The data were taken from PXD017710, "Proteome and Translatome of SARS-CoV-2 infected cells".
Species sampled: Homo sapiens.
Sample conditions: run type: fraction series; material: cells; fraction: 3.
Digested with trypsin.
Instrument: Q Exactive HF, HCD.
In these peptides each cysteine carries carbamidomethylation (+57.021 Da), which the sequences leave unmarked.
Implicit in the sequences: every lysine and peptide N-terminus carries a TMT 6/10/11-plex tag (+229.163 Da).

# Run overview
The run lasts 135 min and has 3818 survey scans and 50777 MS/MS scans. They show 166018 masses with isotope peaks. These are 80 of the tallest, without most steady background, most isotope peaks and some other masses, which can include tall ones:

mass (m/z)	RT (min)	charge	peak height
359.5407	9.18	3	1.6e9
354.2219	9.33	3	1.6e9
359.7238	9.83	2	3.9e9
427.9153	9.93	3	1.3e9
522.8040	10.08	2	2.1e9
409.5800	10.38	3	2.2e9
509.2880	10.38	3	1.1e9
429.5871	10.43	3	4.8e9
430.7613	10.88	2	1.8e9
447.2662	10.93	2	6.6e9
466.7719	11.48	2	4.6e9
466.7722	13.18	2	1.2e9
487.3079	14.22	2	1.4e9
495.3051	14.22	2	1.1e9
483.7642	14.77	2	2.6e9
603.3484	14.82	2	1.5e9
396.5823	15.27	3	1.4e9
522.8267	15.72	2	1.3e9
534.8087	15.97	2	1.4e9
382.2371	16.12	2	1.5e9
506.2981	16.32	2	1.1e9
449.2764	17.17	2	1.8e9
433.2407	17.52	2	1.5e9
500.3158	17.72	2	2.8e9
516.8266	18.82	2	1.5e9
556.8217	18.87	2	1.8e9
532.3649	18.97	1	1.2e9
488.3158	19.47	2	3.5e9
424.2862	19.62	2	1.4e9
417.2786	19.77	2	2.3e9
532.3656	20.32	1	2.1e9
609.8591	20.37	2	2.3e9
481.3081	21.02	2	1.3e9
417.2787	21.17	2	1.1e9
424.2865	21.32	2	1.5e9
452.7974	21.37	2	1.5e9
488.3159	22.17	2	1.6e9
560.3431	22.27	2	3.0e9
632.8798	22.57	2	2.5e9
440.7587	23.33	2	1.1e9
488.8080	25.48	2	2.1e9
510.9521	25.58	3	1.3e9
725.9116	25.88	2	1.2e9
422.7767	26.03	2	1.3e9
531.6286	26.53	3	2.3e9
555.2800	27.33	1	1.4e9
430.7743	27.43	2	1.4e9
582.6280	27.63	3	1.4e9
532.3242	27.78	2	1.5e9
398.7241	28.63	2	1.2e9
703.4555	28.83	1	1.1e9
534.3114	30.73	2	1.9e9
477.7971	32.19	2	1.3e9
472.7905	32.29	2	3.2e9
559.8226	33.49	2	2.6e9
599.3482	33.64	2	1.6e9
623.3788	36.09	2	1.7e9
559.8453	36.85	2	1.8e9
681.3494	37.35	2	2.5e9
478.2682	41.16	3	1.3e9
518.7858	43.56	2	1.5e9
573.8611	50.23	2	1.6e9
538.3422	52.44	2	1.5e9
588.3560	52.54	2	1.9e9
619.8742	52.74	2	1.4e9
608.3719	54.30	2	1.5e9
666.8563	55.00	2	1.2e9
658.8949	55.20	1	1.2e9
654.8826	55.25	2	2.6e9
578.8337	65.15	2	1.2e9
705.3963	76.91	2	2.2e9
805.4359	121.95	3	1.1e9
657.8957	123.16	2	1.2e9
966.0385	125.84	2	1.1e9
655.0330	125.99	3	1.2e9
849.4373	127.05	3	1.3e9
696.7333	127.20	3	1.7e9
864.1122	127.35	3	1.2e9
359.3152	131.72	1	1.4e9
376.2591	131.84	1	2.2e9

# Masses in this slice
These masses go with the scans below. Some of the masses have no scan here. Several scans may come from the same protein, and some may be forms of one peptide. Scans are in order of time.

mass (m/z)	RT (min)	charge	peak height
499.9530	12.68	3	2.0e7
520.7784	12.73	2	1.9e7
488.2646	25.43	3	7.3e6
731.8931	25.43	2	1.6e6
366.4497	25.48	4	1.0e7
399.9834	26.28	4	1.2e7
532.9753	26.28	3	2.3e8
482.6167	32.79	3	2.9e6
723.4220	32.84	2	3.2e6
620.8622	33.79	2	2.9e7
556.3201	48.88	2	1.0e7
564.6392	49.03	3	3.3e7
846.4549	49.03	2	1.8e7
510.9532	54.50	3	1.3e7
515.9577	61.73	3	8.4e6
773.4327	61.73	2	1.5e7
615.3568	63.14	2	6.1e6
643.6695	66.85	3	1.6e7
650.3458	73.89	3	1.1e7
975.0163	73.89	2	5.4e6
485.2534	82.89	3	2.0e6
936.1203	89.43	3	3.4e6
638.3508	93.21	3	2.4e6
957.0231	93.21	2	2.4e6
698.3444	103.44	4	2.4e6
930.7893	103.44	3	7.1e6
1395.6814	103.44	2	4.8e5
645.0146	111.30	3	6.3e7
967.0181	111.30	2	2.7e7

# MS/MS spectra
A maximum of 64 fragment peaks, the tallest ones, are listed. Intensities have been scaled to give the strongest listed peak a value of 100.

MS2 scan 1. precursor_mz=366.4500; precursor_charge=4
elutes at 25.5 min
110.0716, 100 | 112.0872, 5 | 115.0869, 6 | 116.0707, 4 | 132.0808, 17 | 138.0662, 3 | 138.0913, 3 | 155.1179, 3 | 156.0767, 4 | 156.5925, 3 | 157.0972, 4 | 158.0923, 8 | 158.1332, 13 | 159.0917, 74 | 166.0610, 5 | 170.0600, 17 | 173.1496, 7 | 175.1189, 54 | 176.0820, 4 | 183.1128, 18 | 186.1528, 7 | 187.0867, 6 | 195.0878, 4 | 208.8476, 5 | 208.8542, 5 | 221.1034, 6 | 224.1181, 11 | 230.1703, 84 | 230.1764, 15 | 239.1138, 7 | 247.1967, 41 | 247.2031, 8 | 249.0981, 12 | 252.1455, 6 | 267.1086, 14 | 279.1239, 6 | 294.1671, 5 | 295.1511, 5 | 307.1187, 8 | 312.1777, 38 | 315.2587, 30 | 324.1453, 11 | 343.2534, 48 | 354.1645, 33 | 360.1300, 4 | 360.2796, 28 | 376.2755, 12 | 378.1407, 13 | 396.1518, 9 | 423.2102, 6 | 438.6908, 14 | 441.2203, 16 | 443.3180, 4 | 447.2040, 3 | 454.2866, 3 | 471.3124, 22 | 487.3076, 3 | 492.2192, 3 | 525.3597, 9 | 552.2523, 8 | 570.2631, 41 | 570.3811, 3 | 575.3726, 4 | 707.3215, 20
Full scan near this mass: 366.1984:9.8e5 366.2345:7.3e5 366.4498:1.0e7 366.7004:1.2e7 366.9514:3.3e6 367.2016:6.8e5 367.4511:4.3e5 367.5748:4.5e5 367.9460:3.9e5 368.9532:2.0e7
Matched peaks: 110.0716: imm. H; 112.0872: imm. R-NH3; 156.5925: y2 2+; 158.0923: y1-NH3; 159.0917: imm. W; 175.1189: y1; 230.1703: cleaved tag; 239.1138: HE-CO internal; 249.0981: HE-H2O internal; 267.1086: HE internal; 294.1671: y2-H2O; 295.1511: y2-NH3; 312.1777: y2; 315.2587: a1; 324.1453: WH internal; 343.2534: b1; 354.1645: y5 2+; 378.1407: HEE-H2O internal; 396.1518: HEE internal; 423.2102: y3-H2O; 438.6908: y6-NH3 2+; 441.2203: y3; 443.3180: a2; 447.2040: y6 2+; 454.2866: b2-NH3; 471.3124: b2; 552.2523: y4-H2O; 570.2631: y4; 570.3811: b3; 707.3215: y5
Best candidate: IQVWHEEHR [very strong]
From: Moesin (MSN, P26038)

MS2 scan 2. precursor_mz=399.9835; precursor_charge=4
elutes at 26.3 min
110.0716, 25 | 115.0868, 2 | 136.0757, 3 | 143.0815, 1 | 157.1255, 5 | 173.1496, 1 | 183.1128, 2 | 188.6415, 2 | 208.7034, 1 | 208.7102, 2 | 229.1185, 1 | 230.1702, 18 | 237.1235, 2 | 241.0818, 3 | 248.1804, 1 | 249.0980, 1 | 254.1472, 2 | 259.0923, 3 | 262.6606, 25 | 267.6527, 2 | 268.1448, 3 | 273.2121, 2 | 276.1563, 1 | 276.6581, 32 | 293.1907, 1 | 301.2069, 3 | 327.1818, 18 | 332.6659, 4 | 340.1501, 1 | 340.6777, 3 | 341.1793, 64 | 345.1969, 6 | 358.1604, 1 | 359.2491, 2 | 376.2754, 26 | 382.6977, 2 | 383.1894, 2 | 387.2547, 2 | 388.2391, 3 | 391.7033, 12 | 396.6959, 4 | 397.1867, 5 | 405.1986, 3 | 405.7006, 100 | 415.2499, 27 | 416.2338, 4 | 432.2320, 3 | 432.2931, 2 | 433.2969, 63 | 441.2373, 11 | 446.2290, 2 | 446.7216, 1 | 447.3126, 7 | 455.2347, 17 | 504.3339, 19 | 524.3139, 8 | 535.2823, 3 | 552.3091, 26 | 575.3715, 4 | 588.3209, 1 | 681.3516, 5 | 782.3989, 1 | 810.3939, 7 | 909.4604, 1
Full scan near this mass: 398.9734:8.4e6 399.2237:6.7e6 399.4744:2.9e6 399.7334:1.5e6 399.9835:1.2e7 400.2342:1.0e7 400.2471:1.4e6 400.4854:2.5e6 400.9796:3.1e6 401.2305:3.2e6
Matched peaks: 110.0716: imm. H; 115.0868: AA-CO internal; 143.0815: AA internal; 188.6415: y1 2+; 229.1185: EV internal; 230.1702: cleaved tag; 241.0818: EE-H2O internal; 259.0923: EE internal; 267.6527: b3-H2O 2+; 268.1448: b3-NH3 2+; 273.2121: a1; 276.6581: b3 2+; 301.2069: b1; 332.6659: b4-NH3 2+; 340.1501: EEV-H2O internal; 341.1793: b4 2+; 358.1604: EEV internal; 359.2491: y1-NH3; 376.2754: y1; 387.2547: a2; 396.6959: b5-H2O 2+; 397.1867: b5-NH3 2+; 405.7006: b5 2+; 415.2499: b2; 433.2969: y2; 446.2290: b6-H2O 2+; 446.7216: b6-NH3 2+; 455.2347: b6 2+; 504.3339: y3; 524.3139: a3; 535.2823: b3-NH3; 552.3091: b3; 575.3715: y4; 681.3516: b4; 782.3989: a5; 810.3939: b5; 909.4604: b6
Best candidate: ANHEEVLAAGK [very strong]
From: Purine nucleoside phosphorylase (PNP, P00491)

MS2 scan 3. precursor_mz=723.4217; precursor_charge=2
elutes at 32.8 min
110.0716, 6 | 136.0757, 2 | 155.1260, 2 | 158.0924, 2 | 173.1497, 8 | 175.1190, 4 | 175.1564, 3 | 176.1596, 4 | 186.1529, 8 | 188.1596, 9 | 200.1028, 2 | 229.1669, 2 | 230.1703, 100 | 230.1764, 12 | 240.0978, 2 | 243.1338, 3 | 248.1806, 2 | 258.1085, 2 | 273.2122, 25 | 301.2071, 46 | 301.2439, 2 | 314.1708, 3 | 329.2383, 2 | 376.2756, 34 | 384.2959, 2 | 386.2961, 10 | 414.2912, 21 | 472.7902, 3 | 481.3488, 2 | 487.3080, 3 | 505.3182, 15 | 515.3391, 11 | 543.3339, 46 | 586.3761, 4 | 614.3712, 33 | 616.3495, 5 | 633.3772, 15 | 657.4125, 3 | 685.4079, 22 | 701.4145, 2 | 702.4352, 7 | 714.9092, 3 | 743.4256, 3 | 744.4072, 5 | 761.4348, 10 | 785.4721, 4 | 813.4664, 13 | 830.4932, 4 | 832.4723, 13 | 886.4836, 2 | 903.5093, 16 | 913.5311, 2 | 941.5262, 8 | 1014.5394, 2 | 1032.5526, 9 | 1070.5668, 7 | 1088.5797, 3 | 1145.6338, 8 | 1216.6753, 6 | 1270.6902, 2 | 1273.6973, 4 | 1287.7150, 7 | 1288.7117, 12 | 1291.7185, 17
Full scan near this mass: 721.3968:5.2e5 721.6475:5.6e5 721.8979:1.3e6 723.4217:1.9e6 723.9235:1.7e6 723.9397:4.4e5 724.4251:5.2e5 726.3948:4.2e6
Matched peaks: 200.1028: AQ internal; 230.1703: cleaved tag; 240.0978: QE-H2O internal; 243.1338: LE internal; 258.1085: QE internal; 273.2122: a1; 301.2071: b1; 314.1708: LEA internal; 376.2756: y1; 386.2961: a2; 414.2912: b2; 487.3080: y2-H2O; 505.3182: y2; 515.3391: a3; 543.3339: b3; 586.3761: a4; 614.3712: b4; 616.3495: y3-NH3; 633.3772: y3; 657.4125: a5; 685.4079: b5; 714.9092: prec-NH3 2+; 743.4256: y4-H2O; 744.4072: y4-NH3; 761.4348: y4; 785.4721: a6; 813.4664: b6; 832.4723: y5; 886.4836: y6-NH3; 903.5093: y6; 913.5311: a7; 941.5262: b7; 1014.5394: y7-H2O; 1032.5526: y7; 1070.5668: b8; 1145.6338: y8
Best candidate: ALEAAQQEK [very strong]
From: TBC1 domain family member 2A (TBC1D2, Q9BYX2)

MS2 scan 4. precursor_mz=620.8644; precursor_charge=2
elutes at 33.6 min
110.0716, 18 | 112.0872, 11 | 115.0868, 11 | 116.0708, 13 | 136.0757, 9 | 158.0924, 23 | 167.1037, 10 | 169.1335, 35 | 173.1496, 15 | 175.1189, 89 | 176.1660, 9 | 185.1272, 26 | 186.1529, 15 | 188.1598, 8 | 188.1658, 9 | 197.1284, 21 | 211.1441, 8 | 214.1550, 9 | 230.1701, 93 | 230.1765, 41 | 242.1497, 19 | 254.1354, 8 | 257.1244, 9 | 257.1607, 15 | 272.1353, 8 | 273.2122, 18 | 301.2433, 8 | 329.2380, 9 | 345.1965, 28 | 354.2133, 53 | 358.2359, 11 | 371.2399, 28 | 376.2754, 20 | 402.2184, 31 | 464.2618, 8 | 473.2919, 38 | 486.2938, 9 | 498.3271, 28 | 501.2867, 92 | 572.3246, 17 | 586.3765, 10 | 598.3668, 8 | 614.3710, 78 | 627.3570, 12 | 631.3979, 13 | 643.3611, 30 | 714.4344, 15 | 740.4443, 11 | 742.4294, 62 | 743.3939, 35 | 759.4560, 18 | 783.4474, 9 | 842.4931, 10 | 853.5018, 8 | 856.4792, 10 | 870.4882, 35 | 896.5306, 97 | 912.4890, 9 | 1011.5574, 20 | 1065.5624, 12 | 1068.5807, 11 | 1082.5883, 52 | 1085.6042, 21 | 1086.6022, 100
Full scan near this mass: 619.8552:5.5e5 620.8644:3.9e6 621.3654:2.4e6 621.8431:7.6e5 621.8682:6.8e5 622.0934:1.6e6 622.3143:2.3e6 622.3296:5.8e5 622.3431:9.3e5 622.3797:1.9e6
Matched peaks: 112.0872: imm. R-NH3; 158.0924: y1-NH3; 169.1335: PV-CO internal; 175.1189: y1; 197.1284: PV internal; 214.1550: LQ-CO internal; 230.1701: cleaved tag; 242.1497: LQ internal; 257.1244: QQ internal; 257.1607: y2-NH3; 345.1965: b1; 354.2133: y3-NH3; 371.2399: y3; 402.2184: b2; 473.2919: a3; 501.2867: b3; 586.3765: a4; 614.3710: b4; 627.3570: y5; 714.4344: a5; 740.4443: y6; 742.4294: b5; 842.4931: a6; 870.4882: b6; 896.5306: y8
Best candidate: DGVLQQPVR [very strong]
From: Elongator complex protein 2 (ELP2, Q6IA86)

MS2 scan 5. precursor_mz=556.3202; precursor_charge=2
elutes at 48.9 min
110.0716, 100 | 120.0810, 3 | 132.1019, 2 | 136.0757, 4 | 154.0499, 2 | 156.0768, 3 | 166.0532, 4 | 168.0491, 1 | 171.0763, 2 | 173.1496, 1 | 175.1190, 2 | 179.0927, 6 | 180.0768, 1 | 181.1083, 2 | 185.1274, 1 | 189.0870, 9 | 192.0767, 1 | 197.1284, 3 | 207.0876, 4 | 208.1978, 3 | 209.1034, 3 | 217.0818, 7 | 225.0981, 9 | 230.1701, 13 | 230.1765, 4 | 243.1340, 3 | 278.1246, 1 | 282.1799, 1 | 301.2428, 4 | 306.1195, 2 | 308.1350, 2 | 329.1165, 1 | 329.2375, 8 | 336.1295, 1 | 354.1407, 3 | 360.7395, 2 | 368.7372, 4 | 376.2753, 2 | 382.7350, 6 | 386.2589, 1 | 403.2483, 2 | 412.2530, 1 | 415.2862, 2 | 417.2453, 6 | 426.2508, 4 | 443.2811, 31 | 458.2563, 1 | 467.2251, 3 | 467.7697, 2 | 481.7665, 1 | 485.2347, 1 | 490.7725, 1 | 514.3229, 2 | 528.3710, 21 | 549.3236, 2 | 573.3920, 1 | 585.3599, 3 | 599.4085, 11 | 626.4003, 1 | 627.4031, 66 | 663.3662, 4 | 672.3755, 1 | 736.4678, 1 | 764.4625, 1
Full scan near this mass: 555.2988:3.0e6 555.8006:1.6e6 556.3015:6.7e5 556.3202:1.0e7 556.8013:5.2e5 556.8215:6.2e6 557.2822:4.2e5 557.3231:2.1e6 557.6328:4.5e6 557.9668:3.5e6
Matched peaks: 110.0716: imm. H; 132.1019: y1; 181.1083: AH-CO internal; 185.1274: LA internal; 189.0870: SE-CO internal; 207.0876: HS-H2O internal; 209.1034: AH internal; 217.0818: SE internal; 225.0981: HS internal; 230.1701: cleaved tag; 243.1340: y2-H2O; 301.2428: a1; 329.2375: b1; 336.1295: HSE-H2O internal; 354.1407: HSE internal; 382.7350: b5 2+; 415.2862: a2; 417.2453: b6-H2O 2+; 426.2508: b6 2+; 443.2811: b2; 467.2251: y4-H2O; 481.7665: b7-H2O 2+; 485.2347: y4; 490.7725: b7 2+; 528.3710: a3; 599.4085: a4; 627.4031: b4; 736.4678: a5; 764.4625: b5
Best candidate: VNLAHSEI [strong]
From: Transmembrane protein 59 (TMEM59, Q9BXS4)

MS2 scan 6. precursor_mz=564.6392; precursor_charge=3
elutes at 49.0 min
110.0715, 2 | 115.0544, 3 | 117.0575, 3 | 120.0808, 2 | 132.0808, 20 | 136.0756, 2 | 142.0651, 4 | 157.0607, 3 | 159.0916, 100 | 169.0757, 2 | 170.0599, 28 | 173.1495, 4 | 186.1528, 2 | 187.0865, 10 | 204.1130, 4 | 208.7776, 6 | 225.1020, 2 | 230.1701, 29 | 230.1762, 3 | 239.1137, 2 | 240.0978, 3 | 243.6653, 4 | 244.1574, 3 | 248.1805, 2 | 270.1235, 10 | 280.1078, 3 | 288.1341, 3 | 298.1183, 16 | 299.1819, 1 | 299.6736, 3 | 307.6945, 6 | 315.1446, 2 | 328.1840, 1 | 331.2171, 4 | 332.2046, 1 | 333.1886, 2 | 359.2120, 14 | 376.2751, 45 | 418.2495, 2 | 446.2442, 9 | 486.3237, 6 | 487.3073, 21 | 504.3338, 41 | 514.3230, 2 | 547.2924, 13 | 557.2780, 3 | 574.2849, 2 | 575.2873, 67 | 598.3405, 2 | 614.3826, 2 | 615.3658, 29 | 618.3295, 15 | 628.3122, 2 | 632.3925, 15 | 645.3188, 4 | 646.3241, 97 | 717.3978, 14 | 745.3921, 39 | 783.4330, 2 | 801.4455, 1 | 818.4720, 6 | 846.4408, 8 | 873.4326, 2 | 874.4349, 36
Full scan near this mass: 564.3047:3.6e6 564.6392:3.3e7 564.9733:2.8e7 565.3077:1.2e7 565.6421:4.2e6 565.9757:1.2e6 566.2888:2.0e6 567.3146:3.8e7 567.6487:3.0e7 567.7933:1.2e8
Matched peaks: 159.0916: imm. W; 230.1701: cleaved tag; 244.1574: y2-NH3 2+; 315.1446: WQ internal; 331.2171: a1; 359.2120: b1; 376.2751: y1; 418.2495: a2; 446.2442: b2; 486.3237: y2-H2O; 487.3073: y2-NH3; 504.3338: y2; 547.2924: a3; 557.2780: b3-H2O; 575.2873: b3; 614.3826: y3-H2O; 615.3658: y3-NH3; 618.3295: a4; 628.3122: b4-H2O; 632.3925: y3; 646.3241: b4; 717.3978: a5; 745.3921: b5; 801.4455: y4-NH3; 818.4720: y4; 846.4408: a6; 874.4349: b6
Best candidate: ESEAVEWQQK [very strong]
From: Moesin (MSN, P26038)

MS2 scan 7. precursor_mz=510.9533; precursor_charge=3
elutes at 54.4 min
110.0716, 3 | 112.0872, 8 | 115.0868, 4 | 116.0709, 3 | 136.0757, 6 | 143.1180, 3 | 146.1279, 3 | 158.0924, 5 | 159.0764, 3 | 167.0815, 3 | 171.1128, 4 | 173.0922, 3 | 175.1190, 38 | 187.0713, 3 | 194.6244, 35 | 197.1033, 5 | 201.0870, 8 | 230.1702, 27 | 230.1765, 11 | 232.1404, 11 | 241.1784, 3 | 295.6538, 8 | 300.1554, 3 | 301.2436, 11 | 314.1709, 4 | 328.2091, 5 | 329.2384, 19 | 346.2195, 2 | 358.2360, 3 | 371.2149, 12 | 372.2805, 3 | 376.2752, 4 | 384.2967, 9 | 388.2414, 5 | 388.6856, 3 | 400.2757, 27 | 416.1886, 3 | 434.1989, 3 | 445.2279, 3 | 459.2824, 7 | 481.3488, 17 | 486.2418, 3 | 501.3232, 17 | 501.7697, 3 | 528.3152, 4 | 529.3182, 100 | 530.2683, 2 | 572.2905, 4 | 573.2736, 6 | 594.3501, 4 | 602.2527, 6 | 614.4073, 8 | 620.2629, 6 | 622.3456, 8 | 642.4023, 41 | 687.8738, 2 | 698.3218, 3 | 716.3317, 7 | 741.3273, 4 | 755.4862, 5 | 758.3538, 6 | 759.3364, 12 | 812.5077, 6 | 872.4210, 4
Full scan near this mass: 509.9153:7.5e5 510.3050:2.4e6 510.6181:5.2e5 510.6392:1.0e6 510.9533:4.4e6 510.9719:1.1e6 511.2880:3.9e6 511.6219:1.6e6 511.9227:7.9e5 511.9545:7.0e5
Matched peaks: 112.0872: imm. R-NH3; 143.1180: LG-CO internal; 158.0924: y1-NH3; 159.0764: GE-CO internal; 171.1128: LG internal; 173.0922: AE-CO internal; 175.1190: y1; 187.0713: GE internal; 194.6244: y3 2+; 201.0870: AE internal; 230.1702: cleaved tag; 295.6538: y5 2+; 300.1554: LGE internal; 301.2436: a1; 314.1709: AEL internal; 329.2384: b1; 371.2149: y3-NH3; 372.2805: a2; 388.2414: y3; 388.6856: y7 2+; 400.2757: b2; 416.1886: SDGR internal; 445.2279: y8 2+; 486.2418: y4-NH3; 501.3232: a3; 501.7697: y9 2+; 529.3182: b3; 572.2905: y5-H2O; 573.2736: y5-NH3; 614.4073: a4; 642.4023: b4; 755.4862: b5; 758.3538: y7-H2O; 759.3364: y7-NH3; 812.5077: b6; 872.4210: y8-NH3
Best candidate: VAELLGESDGRR [very strong]
From: Kinesin light chain 4 (KLC4, Q9NSK0)

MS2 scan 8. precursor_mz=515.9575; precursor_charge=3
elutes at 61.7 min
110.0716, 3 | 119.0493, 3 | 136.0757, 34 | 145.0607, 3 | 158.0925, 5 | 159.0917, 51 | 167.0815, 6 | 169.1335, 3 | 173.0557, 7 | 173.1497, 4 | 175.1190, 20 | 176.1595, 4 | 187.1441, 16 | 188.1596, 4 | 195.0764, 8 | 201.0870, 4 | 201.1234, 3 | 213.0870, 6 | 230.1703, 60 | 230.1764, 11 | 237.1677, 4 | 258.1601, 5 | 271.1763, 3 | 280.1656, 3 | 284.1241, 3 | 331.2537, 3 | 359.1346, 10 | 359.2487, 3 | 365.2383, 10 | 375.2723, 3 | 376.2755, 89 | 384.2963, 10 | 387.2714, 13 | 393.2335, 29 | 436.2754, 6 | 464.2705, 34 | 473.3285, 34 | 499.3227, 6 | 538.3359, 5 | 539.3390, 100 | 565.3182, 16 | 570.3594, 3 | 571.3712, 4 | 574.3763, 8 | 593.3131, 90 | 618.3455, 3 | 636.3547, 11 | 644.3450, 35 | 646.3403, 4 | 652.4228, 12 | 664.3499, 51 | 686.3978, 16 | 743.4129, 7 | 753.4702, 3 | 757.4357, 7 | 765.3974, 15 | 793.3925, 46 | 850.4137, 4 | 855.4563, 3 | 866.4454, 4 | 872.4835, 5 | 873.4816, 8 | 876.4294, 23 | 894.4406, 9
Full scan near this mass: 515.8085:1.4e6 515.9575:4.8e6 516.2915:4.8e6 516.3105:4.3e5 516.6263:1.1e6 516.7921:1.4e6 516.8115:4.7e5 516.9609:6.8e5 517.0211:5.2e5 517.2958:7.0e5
Matched peaks: 136.0757: imm. Y; 201.0870: AE internal; 230.1703: cleaved tag; 359.2487: y1-NH3; 365.2383: a1; 376.2755: y1; 393.2335: b1; 436.2754: a2; 464.2705: b2; 539.3390: y2; 565.3182: a3; 593.3131: b3; 636.3547: a4; 646.3403: b4-H2O; 652.4228: y3; 664.3499: b4; 753.4702: y4; 765.3974: a5; 793.3925: b5; 866.4454: a6; 876.4294: b6-H2O; 894.4406: b6
Best candidate: YAEAETLYK [very strong]
From: Kinesin light chain 4 (KLC4, Q9NSK0)

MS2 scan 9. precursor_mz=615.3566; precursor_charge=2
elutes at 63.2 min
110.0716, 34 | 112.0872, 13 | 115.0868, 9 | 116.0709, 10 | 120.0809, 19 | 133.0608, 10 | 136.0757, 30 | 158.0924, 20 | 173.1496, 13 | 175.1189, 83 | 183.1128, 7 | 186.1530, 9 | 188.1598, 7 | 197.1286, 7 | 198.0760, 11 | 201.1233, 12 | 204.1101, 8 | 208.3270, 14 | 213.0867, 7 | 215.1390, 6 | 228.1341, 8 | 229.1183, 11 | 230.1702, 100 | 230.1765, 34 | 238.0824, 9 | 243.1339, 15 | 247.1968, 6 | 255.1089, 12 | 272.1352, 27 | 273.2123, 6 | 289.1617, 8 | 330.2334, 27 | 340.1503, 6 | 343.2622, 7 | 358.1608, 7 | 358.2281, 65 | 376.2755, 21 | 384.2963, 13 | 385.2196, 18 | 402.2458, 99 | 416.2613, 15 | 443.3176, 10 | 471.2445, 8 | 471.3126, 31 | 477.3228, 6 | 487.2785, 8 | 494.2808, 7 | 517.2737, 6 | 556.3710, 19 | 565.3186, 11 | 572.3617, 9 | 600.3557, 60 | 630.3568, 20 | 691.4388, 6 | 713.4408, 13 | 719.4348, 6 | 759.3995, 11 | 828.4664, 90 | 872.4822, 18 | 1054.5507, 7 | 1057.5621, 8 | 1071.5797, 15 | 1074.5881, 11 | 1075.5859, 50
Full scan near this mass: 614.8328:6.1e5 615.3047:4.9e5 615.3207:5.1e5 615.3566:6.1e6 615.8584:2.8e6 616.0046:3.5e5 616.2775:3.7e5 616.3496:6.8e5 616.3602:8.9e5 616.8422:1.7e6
Matched peaks: 112.0872: imm. R-NH3; 158.0924: y1-NH3; 175.1189: y1; 201.1233: LD-CO internal; 215.1390: IE-CO internal; 228.1341: LN internal; 229.1183: LD internal; 230.1702: cleaved tag; 243.1339: IE internal; 272.1352: y2-NH3; 289.1617: y2; 330.2334: a1; 340.1503: ELD-H2O internal; 358.1608: ELD internal; 358.2281: b1; 385.2196: y3-NH3; 402.2458: y3; 443.3176: a2; 471.2445: IELD internal; 471.3126: b2; 517.2737: y4; 572.3617: a3; 600.3557: b3; 630.3568: y5; 713.4408: b4; 759.3995: y6; 828.4664: b5; 872.4822: y7
Best candidate: QIELDLNR [very strong]
From: TBC1 domain family member 2A (TBC1D2, Q9BYX2)

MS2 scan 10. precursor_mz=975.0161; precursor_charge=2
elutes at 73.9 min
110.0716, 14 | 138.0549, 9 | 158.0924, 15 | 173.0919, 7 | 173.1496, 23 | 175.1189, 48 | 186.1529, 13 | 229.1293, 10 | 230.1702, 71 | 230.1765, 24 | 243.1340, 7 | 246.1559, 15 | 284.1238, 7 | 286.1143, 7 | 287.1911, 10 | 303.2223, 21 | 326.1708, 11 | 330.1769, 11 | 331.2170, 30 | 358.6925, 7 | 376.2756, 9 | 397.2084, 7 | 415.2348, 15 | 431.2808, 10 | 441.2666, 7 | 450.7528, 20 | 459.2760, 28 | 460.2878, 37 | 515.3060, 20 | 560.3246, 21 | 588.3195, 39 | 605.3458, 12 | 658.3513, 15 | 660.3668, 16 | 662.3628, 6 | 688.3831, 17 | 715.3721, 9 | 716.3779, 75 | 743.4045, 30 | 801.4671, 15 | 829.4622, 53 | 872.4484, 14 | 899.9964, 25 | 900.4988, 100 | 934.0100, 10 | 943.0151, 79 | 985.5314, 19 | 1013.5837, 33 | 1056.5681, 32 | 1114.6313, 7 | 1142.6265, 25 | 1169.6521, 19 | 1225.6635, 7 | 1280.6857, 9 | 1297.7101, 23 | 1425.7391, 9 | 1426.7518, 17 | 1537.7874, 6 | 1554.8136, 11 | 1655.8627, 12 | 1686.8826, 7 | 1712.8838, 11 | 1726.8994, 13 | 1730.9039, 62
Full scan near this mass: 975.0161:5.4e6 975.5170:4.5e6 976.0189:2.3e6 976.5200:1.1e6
Matched peaks: 158.0924: y1-NH3; 173.0919: TA internal; 175.1189: y1; 229.1293: y2-NH3; 230.1702: cleaved tag; 243.1340: LE internal; 246.1559: y2; 303.2223: a1; 330.1769: y3-NH3; 331.2170: b1; 431.2808: a2; 441.2666: b2-H2O; 459.2760: b2; 460.2878: y4; 560.3246: a3; 588.3195: b3; 660.3668: y6; 688.3831: a4; 716.3779: b4; 743.4045: y7-CH4SO; 801.4671: a5; 829.4622: b5; 872.4484: y8-CH4SO; 900.4988: b6; 943.0151: prec-CH4SO 2+; 985.5314: y9-CH4SO; 1013.5837: b7; 1056.5681: y10-CH4SO; 1114.6313: a8; 1142.6265: b8; 1169.6521: y11-CH4SO; 1225.6635: b9-CH4SO; 1297.7101: y12-CH4SO; 1425.7391: b11-CH4SO; 1426.7518: y13-CH4SO; 1554.8136: y14-CH4SO
Best candidate: TQEQLALEM(ox)AELTAR [very strong]
From: Moesin (MSN, P26038)

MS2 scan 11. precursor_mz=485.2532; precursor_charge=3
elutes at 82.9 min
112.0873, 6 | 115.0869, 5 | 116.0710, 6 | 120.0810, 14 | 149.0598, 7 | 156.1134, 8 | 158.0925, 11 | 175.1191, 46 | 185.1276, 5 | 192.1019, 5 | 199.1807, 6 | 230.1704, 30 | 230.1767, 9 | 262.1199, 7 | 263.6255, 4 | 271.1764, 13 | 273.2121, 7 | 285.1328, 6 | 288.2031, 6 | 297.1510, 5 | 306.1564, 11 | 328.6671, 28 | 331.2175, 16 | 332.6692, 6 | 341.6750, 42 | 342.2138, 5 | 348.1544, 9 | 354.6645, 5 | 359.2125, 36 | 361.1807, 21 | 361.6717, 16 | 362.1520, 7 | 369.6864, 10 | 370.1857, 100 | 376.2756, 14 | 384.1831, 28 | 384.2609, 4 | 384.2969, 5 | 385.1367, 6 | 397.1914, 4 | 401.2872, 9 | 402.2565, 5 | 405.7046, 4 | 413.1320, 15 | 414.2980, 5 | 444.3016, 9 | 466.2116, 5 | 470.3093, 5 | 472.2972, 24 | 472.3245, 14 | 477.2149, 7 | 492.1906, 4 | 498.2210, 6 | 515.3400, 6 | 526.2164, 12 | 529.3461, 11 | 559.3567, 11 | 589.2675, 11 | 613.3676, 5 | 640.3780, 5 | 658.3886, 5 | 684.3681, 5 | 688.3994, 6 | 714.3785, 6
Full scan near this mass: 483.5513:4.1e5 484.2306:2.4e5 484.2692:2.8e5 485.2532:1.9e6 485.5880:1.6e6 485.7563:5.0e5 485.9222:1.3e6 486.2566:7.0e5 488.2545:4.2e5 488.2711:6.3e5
Matched peaks: nothing assigned
Best candidate: no confident match

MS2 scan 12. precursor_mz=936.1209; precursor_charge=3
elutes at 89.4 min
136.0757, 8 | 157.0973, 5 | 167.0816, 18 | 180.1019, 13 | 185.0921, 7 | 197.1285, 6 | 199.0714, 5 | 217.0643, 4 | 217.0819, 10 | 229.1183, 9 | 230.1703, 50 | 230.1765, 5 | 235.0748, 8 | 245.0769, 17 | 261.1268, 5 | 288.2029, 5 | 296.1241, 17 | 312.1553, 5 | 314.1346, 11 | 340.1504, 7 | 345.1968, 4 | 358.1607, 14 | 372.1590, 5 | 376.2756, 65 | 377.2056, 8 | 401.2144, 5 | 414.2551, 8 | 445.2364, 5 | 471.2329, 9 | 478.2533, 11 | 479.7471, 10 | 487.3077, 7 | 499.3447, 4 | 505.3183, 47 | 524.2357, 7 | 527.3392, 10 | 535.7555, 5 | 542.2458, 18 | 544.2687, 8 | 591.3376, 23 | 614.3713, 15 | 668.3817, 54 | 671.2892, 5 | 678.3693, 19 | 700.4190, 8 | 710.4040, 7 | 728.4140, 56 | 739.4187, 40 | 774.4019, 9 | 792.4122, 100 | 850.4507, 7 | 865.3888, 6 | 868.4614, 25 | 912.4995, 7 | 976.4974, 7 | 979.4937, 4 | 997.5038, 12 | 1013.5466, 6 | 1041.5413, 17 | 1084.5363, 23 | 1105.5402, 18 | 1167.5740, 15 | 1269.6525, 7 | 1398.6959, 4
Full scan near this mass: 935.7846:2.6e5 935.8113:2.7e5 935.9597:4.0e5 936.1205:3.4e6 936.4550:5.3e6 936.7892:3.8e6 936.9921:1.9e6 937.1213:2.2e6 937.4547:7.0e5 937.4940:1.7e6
Matched peaks: 136.0757: imm. Y; 157.0973: PS-CO internal; 167.0816: PS-H2O internal; 185.0921: PS internal; 199.0714: SE-H2O internal; 217.0643: M(ox)S-H2O internal; 217.0819: SE internal; 229.1183: LD internal; 230.1703: cleaved tag; 235.0748: M(ox)S internal; 245.0769: DE internal; 261.1268: LM(ox) internal; 296.1241: PSE-H2O internal; 314.1346: PSE internal; 340.1504: ELD-H2O internal; 358.1607: ELD internal; 376.2756: y1; 377.2056: b1; 414.2551: b2-CH4SO; 478.2533: b2; 487.3077: y2-H2O; 505.3183: y2; 527.3392: b3-CH4SO; 542.2458: PSELD internal; 591.3376: b3; 614.3713: b4-CH4SO; 668.3817: y3; 671.2892: PSELDE internal; 678.3693: b4; 728.4140: b5-CH4SO; 739.4187: y4; 774.4019: b5-H2O; 792.4122: b5; 850.4507: y5-H2O; 868.4614: y5; 912.4995: b7-CH4SO; 976.4974: b7; 979.4937: y6-H2O; 997.5038: y6; 1041.5413: b8-CH4SO; 1084.5363: y7; 1105.5402: b8; 1167.5740: y8-CH4SO; 1269.6525: b10-CH4SO; 1398.6959: b11-CH4SO
Best candidate: M(ox)TLSNPSELDELM(ox)SEEAYEK [very strong]
From: Glycine cleavage system H protein, mitochondrial (GCSH, P23434)

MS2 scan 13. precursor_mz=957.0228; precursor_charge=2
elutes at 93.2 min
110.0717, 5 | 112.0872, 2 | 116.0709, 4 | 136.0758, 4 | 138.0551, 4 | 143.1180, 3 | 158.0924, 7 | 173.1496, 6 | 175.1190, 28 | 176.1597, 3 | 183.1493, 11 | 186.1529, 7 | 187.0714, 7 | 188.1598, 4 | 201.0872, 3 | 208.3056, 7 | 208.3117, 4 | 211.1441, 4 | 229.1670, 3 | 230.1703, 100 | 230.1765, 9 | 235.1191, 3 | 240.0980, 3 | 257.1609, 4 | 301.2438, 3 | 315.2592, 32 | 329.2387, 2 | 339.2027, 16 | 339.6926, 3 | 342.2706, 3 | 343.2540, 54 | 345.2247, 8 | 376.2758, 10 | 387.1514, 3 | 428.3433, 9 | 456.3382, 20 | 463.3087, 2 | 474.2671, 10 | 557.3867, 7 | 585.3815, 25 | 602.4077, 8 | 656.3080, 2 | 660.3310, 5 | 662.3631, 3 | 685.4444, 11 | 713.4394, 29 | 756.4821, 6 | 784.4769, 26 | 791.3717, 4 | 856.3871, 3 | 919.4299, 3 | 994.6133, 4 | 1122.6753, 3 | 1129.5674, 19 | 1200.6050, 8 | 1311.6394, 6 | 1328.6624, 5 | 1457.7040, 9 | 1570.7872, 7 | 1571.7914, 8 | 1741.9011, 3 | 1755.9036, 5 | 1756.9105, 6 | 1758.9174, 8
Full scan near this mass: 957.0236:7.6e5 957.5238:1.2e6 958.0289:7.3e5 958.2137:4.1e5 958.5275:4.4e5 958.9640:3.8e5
Matched peaks: 112.0872: imm. R-NH3; 158.0924: y1-NH3; 175.1190: y1; 183.1493: PI-CO internal; 187.0714: GE internal; 201.0872: EA internal; 211.1441: PI internal; 230.1703: cleaved tag; 257.1609: y2-NH3; 315.2592: a1; 339.2027: PIQ internal; 343.2540: b1; 345.2247: y3; 387.1514: GEEA internal; 428.3433: a2; 456.3382: b2; 474.2671: y4; 557.3867: a3; 585.3815: b3; 656.3080: PIQMGE internal; 660.3310: y6; 685.4444: a4; 713.4394: b4; 756.4821: a5; 784.4769: b5; 791.3717: y7; 919.4299: y8; 994.6133: b7; 1122.6753: b8; 1129.5674: y10; 1200.6050: y11; 1311.6394: y12-NH3; 1328.6624: y12; 1457.7040: y13; 1570.7872: y14; 1571.7914: y14 isotope
Best candidate: LIEQAPIQMGEEAVR [very strong]
From: Telomere-associated protein RIF1 (RIF1, Q5UIP0)

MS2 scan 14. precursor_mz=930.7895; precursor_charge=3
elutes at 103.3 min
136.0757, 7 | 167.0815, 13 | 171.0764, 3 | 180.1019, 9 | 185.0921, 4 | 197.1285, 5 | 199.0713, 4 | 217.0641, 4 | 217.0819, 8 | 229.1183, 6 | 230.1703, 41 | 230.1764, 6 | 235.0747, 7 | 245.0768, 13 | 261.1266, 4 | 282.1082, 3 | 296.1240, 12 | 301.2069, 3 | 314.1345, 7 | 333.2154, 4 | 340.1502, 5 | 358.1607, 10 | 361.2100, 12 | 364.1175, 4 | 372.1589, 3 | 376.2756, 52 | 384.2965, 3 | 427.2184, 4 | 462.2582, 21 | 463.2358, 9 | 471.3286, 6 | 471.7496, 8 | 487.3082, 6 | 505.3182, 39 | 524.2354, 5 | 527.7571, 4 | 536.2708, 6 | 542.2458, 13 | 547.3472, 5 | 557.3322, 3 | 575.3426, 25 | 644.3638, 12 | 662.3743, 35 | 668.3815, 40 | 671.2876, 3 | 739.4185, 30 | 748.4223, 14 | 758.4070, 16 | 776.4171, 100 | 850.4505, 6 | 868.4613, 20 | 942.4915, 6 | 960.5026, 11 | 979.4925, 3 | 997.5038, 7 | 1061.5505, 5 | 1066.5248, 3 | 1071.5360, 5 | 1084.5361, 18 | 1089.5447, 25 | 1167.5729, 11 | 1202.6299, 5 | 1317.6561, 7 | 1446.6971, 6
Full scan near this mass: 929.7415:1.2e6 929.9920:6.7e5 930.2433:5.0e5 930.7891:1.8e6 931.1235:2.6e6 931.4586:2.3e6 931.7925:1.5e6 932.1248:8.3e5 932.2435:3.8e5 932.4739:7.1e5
Compared with scan 12, this peptide measures about 15.99 Da lighter. The peaks in common include scan 12's y1, y2, y3, y4, y5, y6 and y7. Moved by the same mass: that scan's b1 to 361.2100, b2 to 462.2582, b3 to 575.3426, b4 to 662.3743, b5 to 776.4171.
Matched peaks: 136.0757: imm. Y; 167.0815: PS-H2O internal; 185.0921: PS internal; 199.0713: SE-H2O internal; 217.0641: M(ox)S-H2O internal; 217.0819: SE internal; 229.1183: LD internal; 230.1703: cleaved tag; 235.0747: M(ox)S internal; 245.0768: DE internal; 261.1266: LM(ox) internal; 296.1240: PSE-H2O internal; 314.1345: PSE internal; 333.2154: a1; 340.1502: ELD-H2O internal; 358.1607: ELD internal; 361.2100: b1; 364.1175: M(ox)SE internal; 376.2756: y1; 427.2184: PSEL internal; 462.2582: b2; 487.3082: y2-H2O; 505.3182: y2; 542.2458: PSELD internal; 547.3472: a3; 557.3322: b3-H2O; 575.3426: b3; 644.3638: b4-H2O; 662.3743: b4; 668.3815: y3; 671.2876: PSELDE internal; 739.4185: y4; 748.4223: a5; 758.4070: b5-H2O; 776.4171: b5; 850.4505: y5-H2O; 868.4613: y5; 942.4915: b7-H2O; 960.5026: b7; 979.4925: y6-H2O; 997.5038: y6; 1061.5505: a8; 1066.5248: y7-H2O; 1071.5360: b8-H2O; 1084.5361: y7; 1089.5447: b8; 1167.5729: y8-CH4SO; 1202.6299: b9; 1317.6561: b10; 1446.6971: b11
Best candidate: MTLSNPSELDELM(ox)SEEAYEK [very strong]
From: Glycine cleavage system H protein, mitochondrial (GCSH, P23434)

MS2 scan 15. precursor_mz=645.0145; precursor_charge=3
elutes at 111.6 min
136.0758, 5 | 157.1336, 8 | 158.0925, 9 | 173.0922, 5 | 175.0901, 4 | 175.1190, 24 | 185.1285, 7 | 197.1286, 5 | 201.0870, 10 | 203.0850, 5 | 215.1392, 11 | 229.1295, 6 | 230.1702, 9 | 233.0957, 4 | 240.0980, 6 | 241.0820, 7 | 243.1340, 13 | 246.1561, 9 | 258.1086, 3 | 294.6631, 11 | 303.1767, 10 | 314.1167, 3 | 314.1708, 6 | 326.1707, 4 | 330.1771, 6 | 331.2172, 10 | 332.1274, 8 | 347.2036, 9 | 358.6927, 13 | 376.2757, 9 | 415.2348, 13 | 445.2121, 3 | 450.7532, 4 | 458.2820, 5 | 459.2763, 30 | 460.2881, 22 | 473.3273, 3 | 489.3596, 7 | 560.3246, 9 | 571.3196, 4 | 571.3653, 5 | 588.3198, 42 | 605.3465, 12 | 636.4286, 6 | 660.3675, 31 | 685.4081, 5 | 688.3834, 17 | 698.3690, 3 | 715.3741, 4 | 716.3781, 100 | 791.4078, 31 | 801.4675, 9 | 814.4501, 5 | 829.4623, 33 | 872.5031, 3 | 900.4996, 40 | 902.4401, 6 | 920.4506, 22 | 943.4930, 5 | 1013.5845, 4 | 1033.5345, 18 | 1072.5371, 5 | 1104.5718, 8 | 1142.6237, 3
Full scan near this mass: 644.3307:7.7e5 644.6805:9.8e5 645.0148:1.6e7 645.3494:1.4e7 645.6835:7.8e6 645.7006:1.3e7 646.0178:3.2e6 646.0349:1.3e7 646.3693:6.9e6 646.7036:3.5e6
Against scan 10, this peptide measures about 16.00 Da lighter. The peaks in common include scan 10's b5, b6, b7, b8, y1, y2, y4 and y6.
Matched peaks: 157.1336: LA-CO internal; 158.0925: y1-NH3; 173.0922: TA internal; 175.0901: MA-CO internal; 175.1190: y1; 185.1285: LA internal; 197.1286: LT-H2O internal; 201.0870: AE internal; 203.0850: MA internal; 215.1392: LT internal; 229.1295: y2-NH3; 230.1702: cleaved tag; 240.0980: QE-H2O internal; 243.1340: LE internal; 246.1561: y2; 258.1086: QE internal; 314.1167: EMA-H2O internal; 314.1708: ALE internal; 330.1771: y3-NH3; 331.2172: b1; 332.1274: EMA internal; 347.2036: y3; 445.2121: ALEM internal; 459.2763: b2; 460.2881: y4; 560.3246: a3; 571.3196: y5-H2O; 588.3198: b3; 660.3675: y6; 688.3834: a4; 698.3690: b4-H2O; 716.3781: b4; 791.4078: y7; 801.4675: a5; 829.4623: b5; 872.5031: a6; 900.4996: b6; 902.4401: y8-H2O; 920.4506: y8; 1013.5845: b7; 1033.5345: y9; 1104.5718: y10; 1142.6237: b8
Best candidate: TQEQLALEMAELTAR [very strong]
From: Moesin (MSN, P26038)

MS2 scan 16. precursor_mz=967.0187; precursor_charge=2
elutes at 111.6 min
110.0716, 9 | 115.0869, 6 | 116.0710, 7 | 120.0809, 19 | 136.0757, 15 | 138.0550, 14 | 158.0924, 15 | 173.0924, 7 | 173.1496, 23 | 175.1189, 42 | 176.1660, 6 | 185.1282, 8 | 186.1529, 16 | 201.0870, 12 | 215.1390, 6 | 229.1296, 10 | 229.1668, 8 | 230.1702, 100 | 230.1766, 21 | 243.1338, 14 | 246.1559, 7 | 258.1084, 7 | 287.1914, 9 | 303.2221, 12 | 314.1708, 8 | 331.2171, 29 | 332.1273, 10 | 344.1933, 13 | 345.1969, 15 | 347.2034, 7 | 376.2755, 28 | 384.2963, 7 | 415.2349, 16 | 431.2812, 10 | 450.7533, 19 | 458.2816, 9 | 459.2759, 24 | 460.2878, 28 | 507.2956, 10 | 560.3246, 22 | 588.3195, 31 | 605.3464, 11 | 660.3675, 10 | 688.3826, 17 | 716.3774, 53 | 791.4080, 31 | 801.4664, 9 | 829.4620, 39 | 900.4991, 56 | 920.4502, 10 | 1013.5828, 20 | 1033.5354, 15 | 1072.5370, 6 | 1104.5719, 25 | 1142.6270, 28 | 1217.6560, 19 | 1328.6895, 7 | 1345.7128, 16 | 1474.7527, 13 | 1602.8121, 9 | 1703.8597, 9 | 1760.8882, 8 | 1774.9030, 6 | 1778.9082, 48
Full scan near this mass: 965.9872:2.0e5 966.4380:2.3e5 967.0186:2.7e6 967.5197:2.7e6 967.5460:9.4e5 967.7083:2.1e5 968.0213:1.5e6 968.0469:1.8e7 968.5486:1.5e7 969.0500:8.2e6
The same neutral mass as scan 15, at another charge and at about the same time. The peaks in common include that scan's y2, y3, y4, y6, y7, y8, y9 and y10.
Matched peaks: 158.0924: y1-NH3; 173.0924: TA internal; 175.1189: y1; 185.1282: LA internal; 201.0870: AE internal; 215.1390: LT internal; 229.1296: y2-NH3; 230.1702: cleaved tag; 243.1338: LE internal; 246.1559: y2; 258.1084: QE internal; 303.2221: a1; 314.1708: ALE internal; 331.2171: b1; 332.1273: EMA internal; 347.2034: y3; 431.2812: a2; 459.2759: b2; 460.2878: y4; 560.3246: a3; 588.3195: b3; 660.3675: y6; 688.3826: a4; 716.3774: b4; 791.4080: y7; 801.4664: a5; 829.4620: b5; 900.4991: b6; 920.4502: y8; 1013.5828: b7; 1033.5354: y9; 1104.5719: y10; 1142.6270: b8; 1217.6560: y11; 1328.6895: y12-NH3; 1345.7128: y12; 1474.7527: y13; 1602.8121: y14
Best candidate: TQEQLALEMAELTAR [very strong]
From: Moesin (MSN, P26038)

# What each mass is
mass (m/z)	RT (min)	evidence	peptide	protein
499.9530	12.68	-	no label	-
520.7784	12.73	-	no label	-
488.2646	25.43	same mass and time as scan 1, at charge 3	IQVWHEEHR	MSN
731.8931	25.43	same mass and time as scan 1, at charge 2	IQVWHEEHR	MSN
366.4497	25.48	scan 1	IQVWHEEHR	MSN
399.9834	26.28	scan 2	ANHEEVLAAGK	PNP
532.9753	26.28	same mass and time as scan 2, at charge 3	ANHEEVLAAGK	PNP
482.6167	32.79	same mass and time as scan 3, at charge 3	ALEAAQQEK	TBC1D2
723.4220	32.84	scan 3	ALEAAQQEK	TBC1D2
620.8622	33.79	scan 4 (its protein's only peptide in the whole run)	DGVLQQPVR	ELP2 (rests on one peptide)
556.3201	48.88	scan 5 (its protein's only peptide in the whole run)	VNLAHSEI	TMEM59 (rests on one peptide)
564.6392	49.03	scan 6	ESEAVEWQQK	MSN
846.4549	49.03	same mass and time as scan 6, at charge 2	ESEAVEWQQK	MSN
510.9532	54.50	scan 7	VAELLGESDGRR	KLC4
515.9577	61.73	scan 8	YAEAETLYK	KLC4
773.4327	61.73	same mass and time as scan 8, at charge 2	YAEAETLYK	KLC4
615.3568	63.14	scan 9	QIELDLNR	TBC1D2
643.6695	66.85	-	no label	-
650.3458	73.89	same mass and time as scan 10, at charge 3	TQEQLALEM(ox)AELTAR	MSN
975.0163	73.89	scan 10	TQEQLALEM(ox)AELTAR	MSN
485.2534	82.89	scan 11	no label	-
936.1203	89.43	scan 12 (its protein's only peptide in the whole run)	M(ox)TLSNPSELDELM(ox)SEEAYEK	GCSH (rests on one peptide)
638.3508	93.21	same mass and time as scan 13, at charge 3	LIEQAPIQMGEEAVR	RIF1
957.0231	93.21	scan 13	LIEQAPIQMGEEAVR	RIF1
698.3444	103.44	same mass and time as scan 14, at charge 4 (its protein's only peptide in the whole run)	MTLSNPSELDELM(ox)SEEAYEK	GCSH (rests on one peptide)
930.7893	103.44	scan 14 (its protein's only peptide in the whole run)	MTLSNPSELDELM(ox)SEEAYEK	GCSH (rests on one peptide)
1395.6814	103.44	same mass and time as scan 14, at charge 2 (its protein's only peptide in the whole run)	MTLSNPSELDELM(ox)SEEAYEK	GCSH (rests on one peptide)
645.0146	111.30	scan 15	TQEQLALEMAELTAR	MSN
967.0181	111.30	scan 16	TQEQLALEMAELTAR	MSN

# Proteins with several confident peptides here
- Scans 1, 6, 10, 15 and 16: 3 peptides of Moesin (MSN, P26038). These scans cover residues 172-180, 413-427 and 439-448 of its 577 residues.
- Scans 3 and 9: 2 peptides of TBC1 domain family member 2A (TBC1D2, Q9BYX2). These scans cover residues 335-343 and 669-676 of its 928 residues.
- Scans 7 and 8: 2 peptides of Kinesin light chain 4 (KLC4, Q9NSK0). These scans cover residues 395-403 and 506-517 of its 619 residues.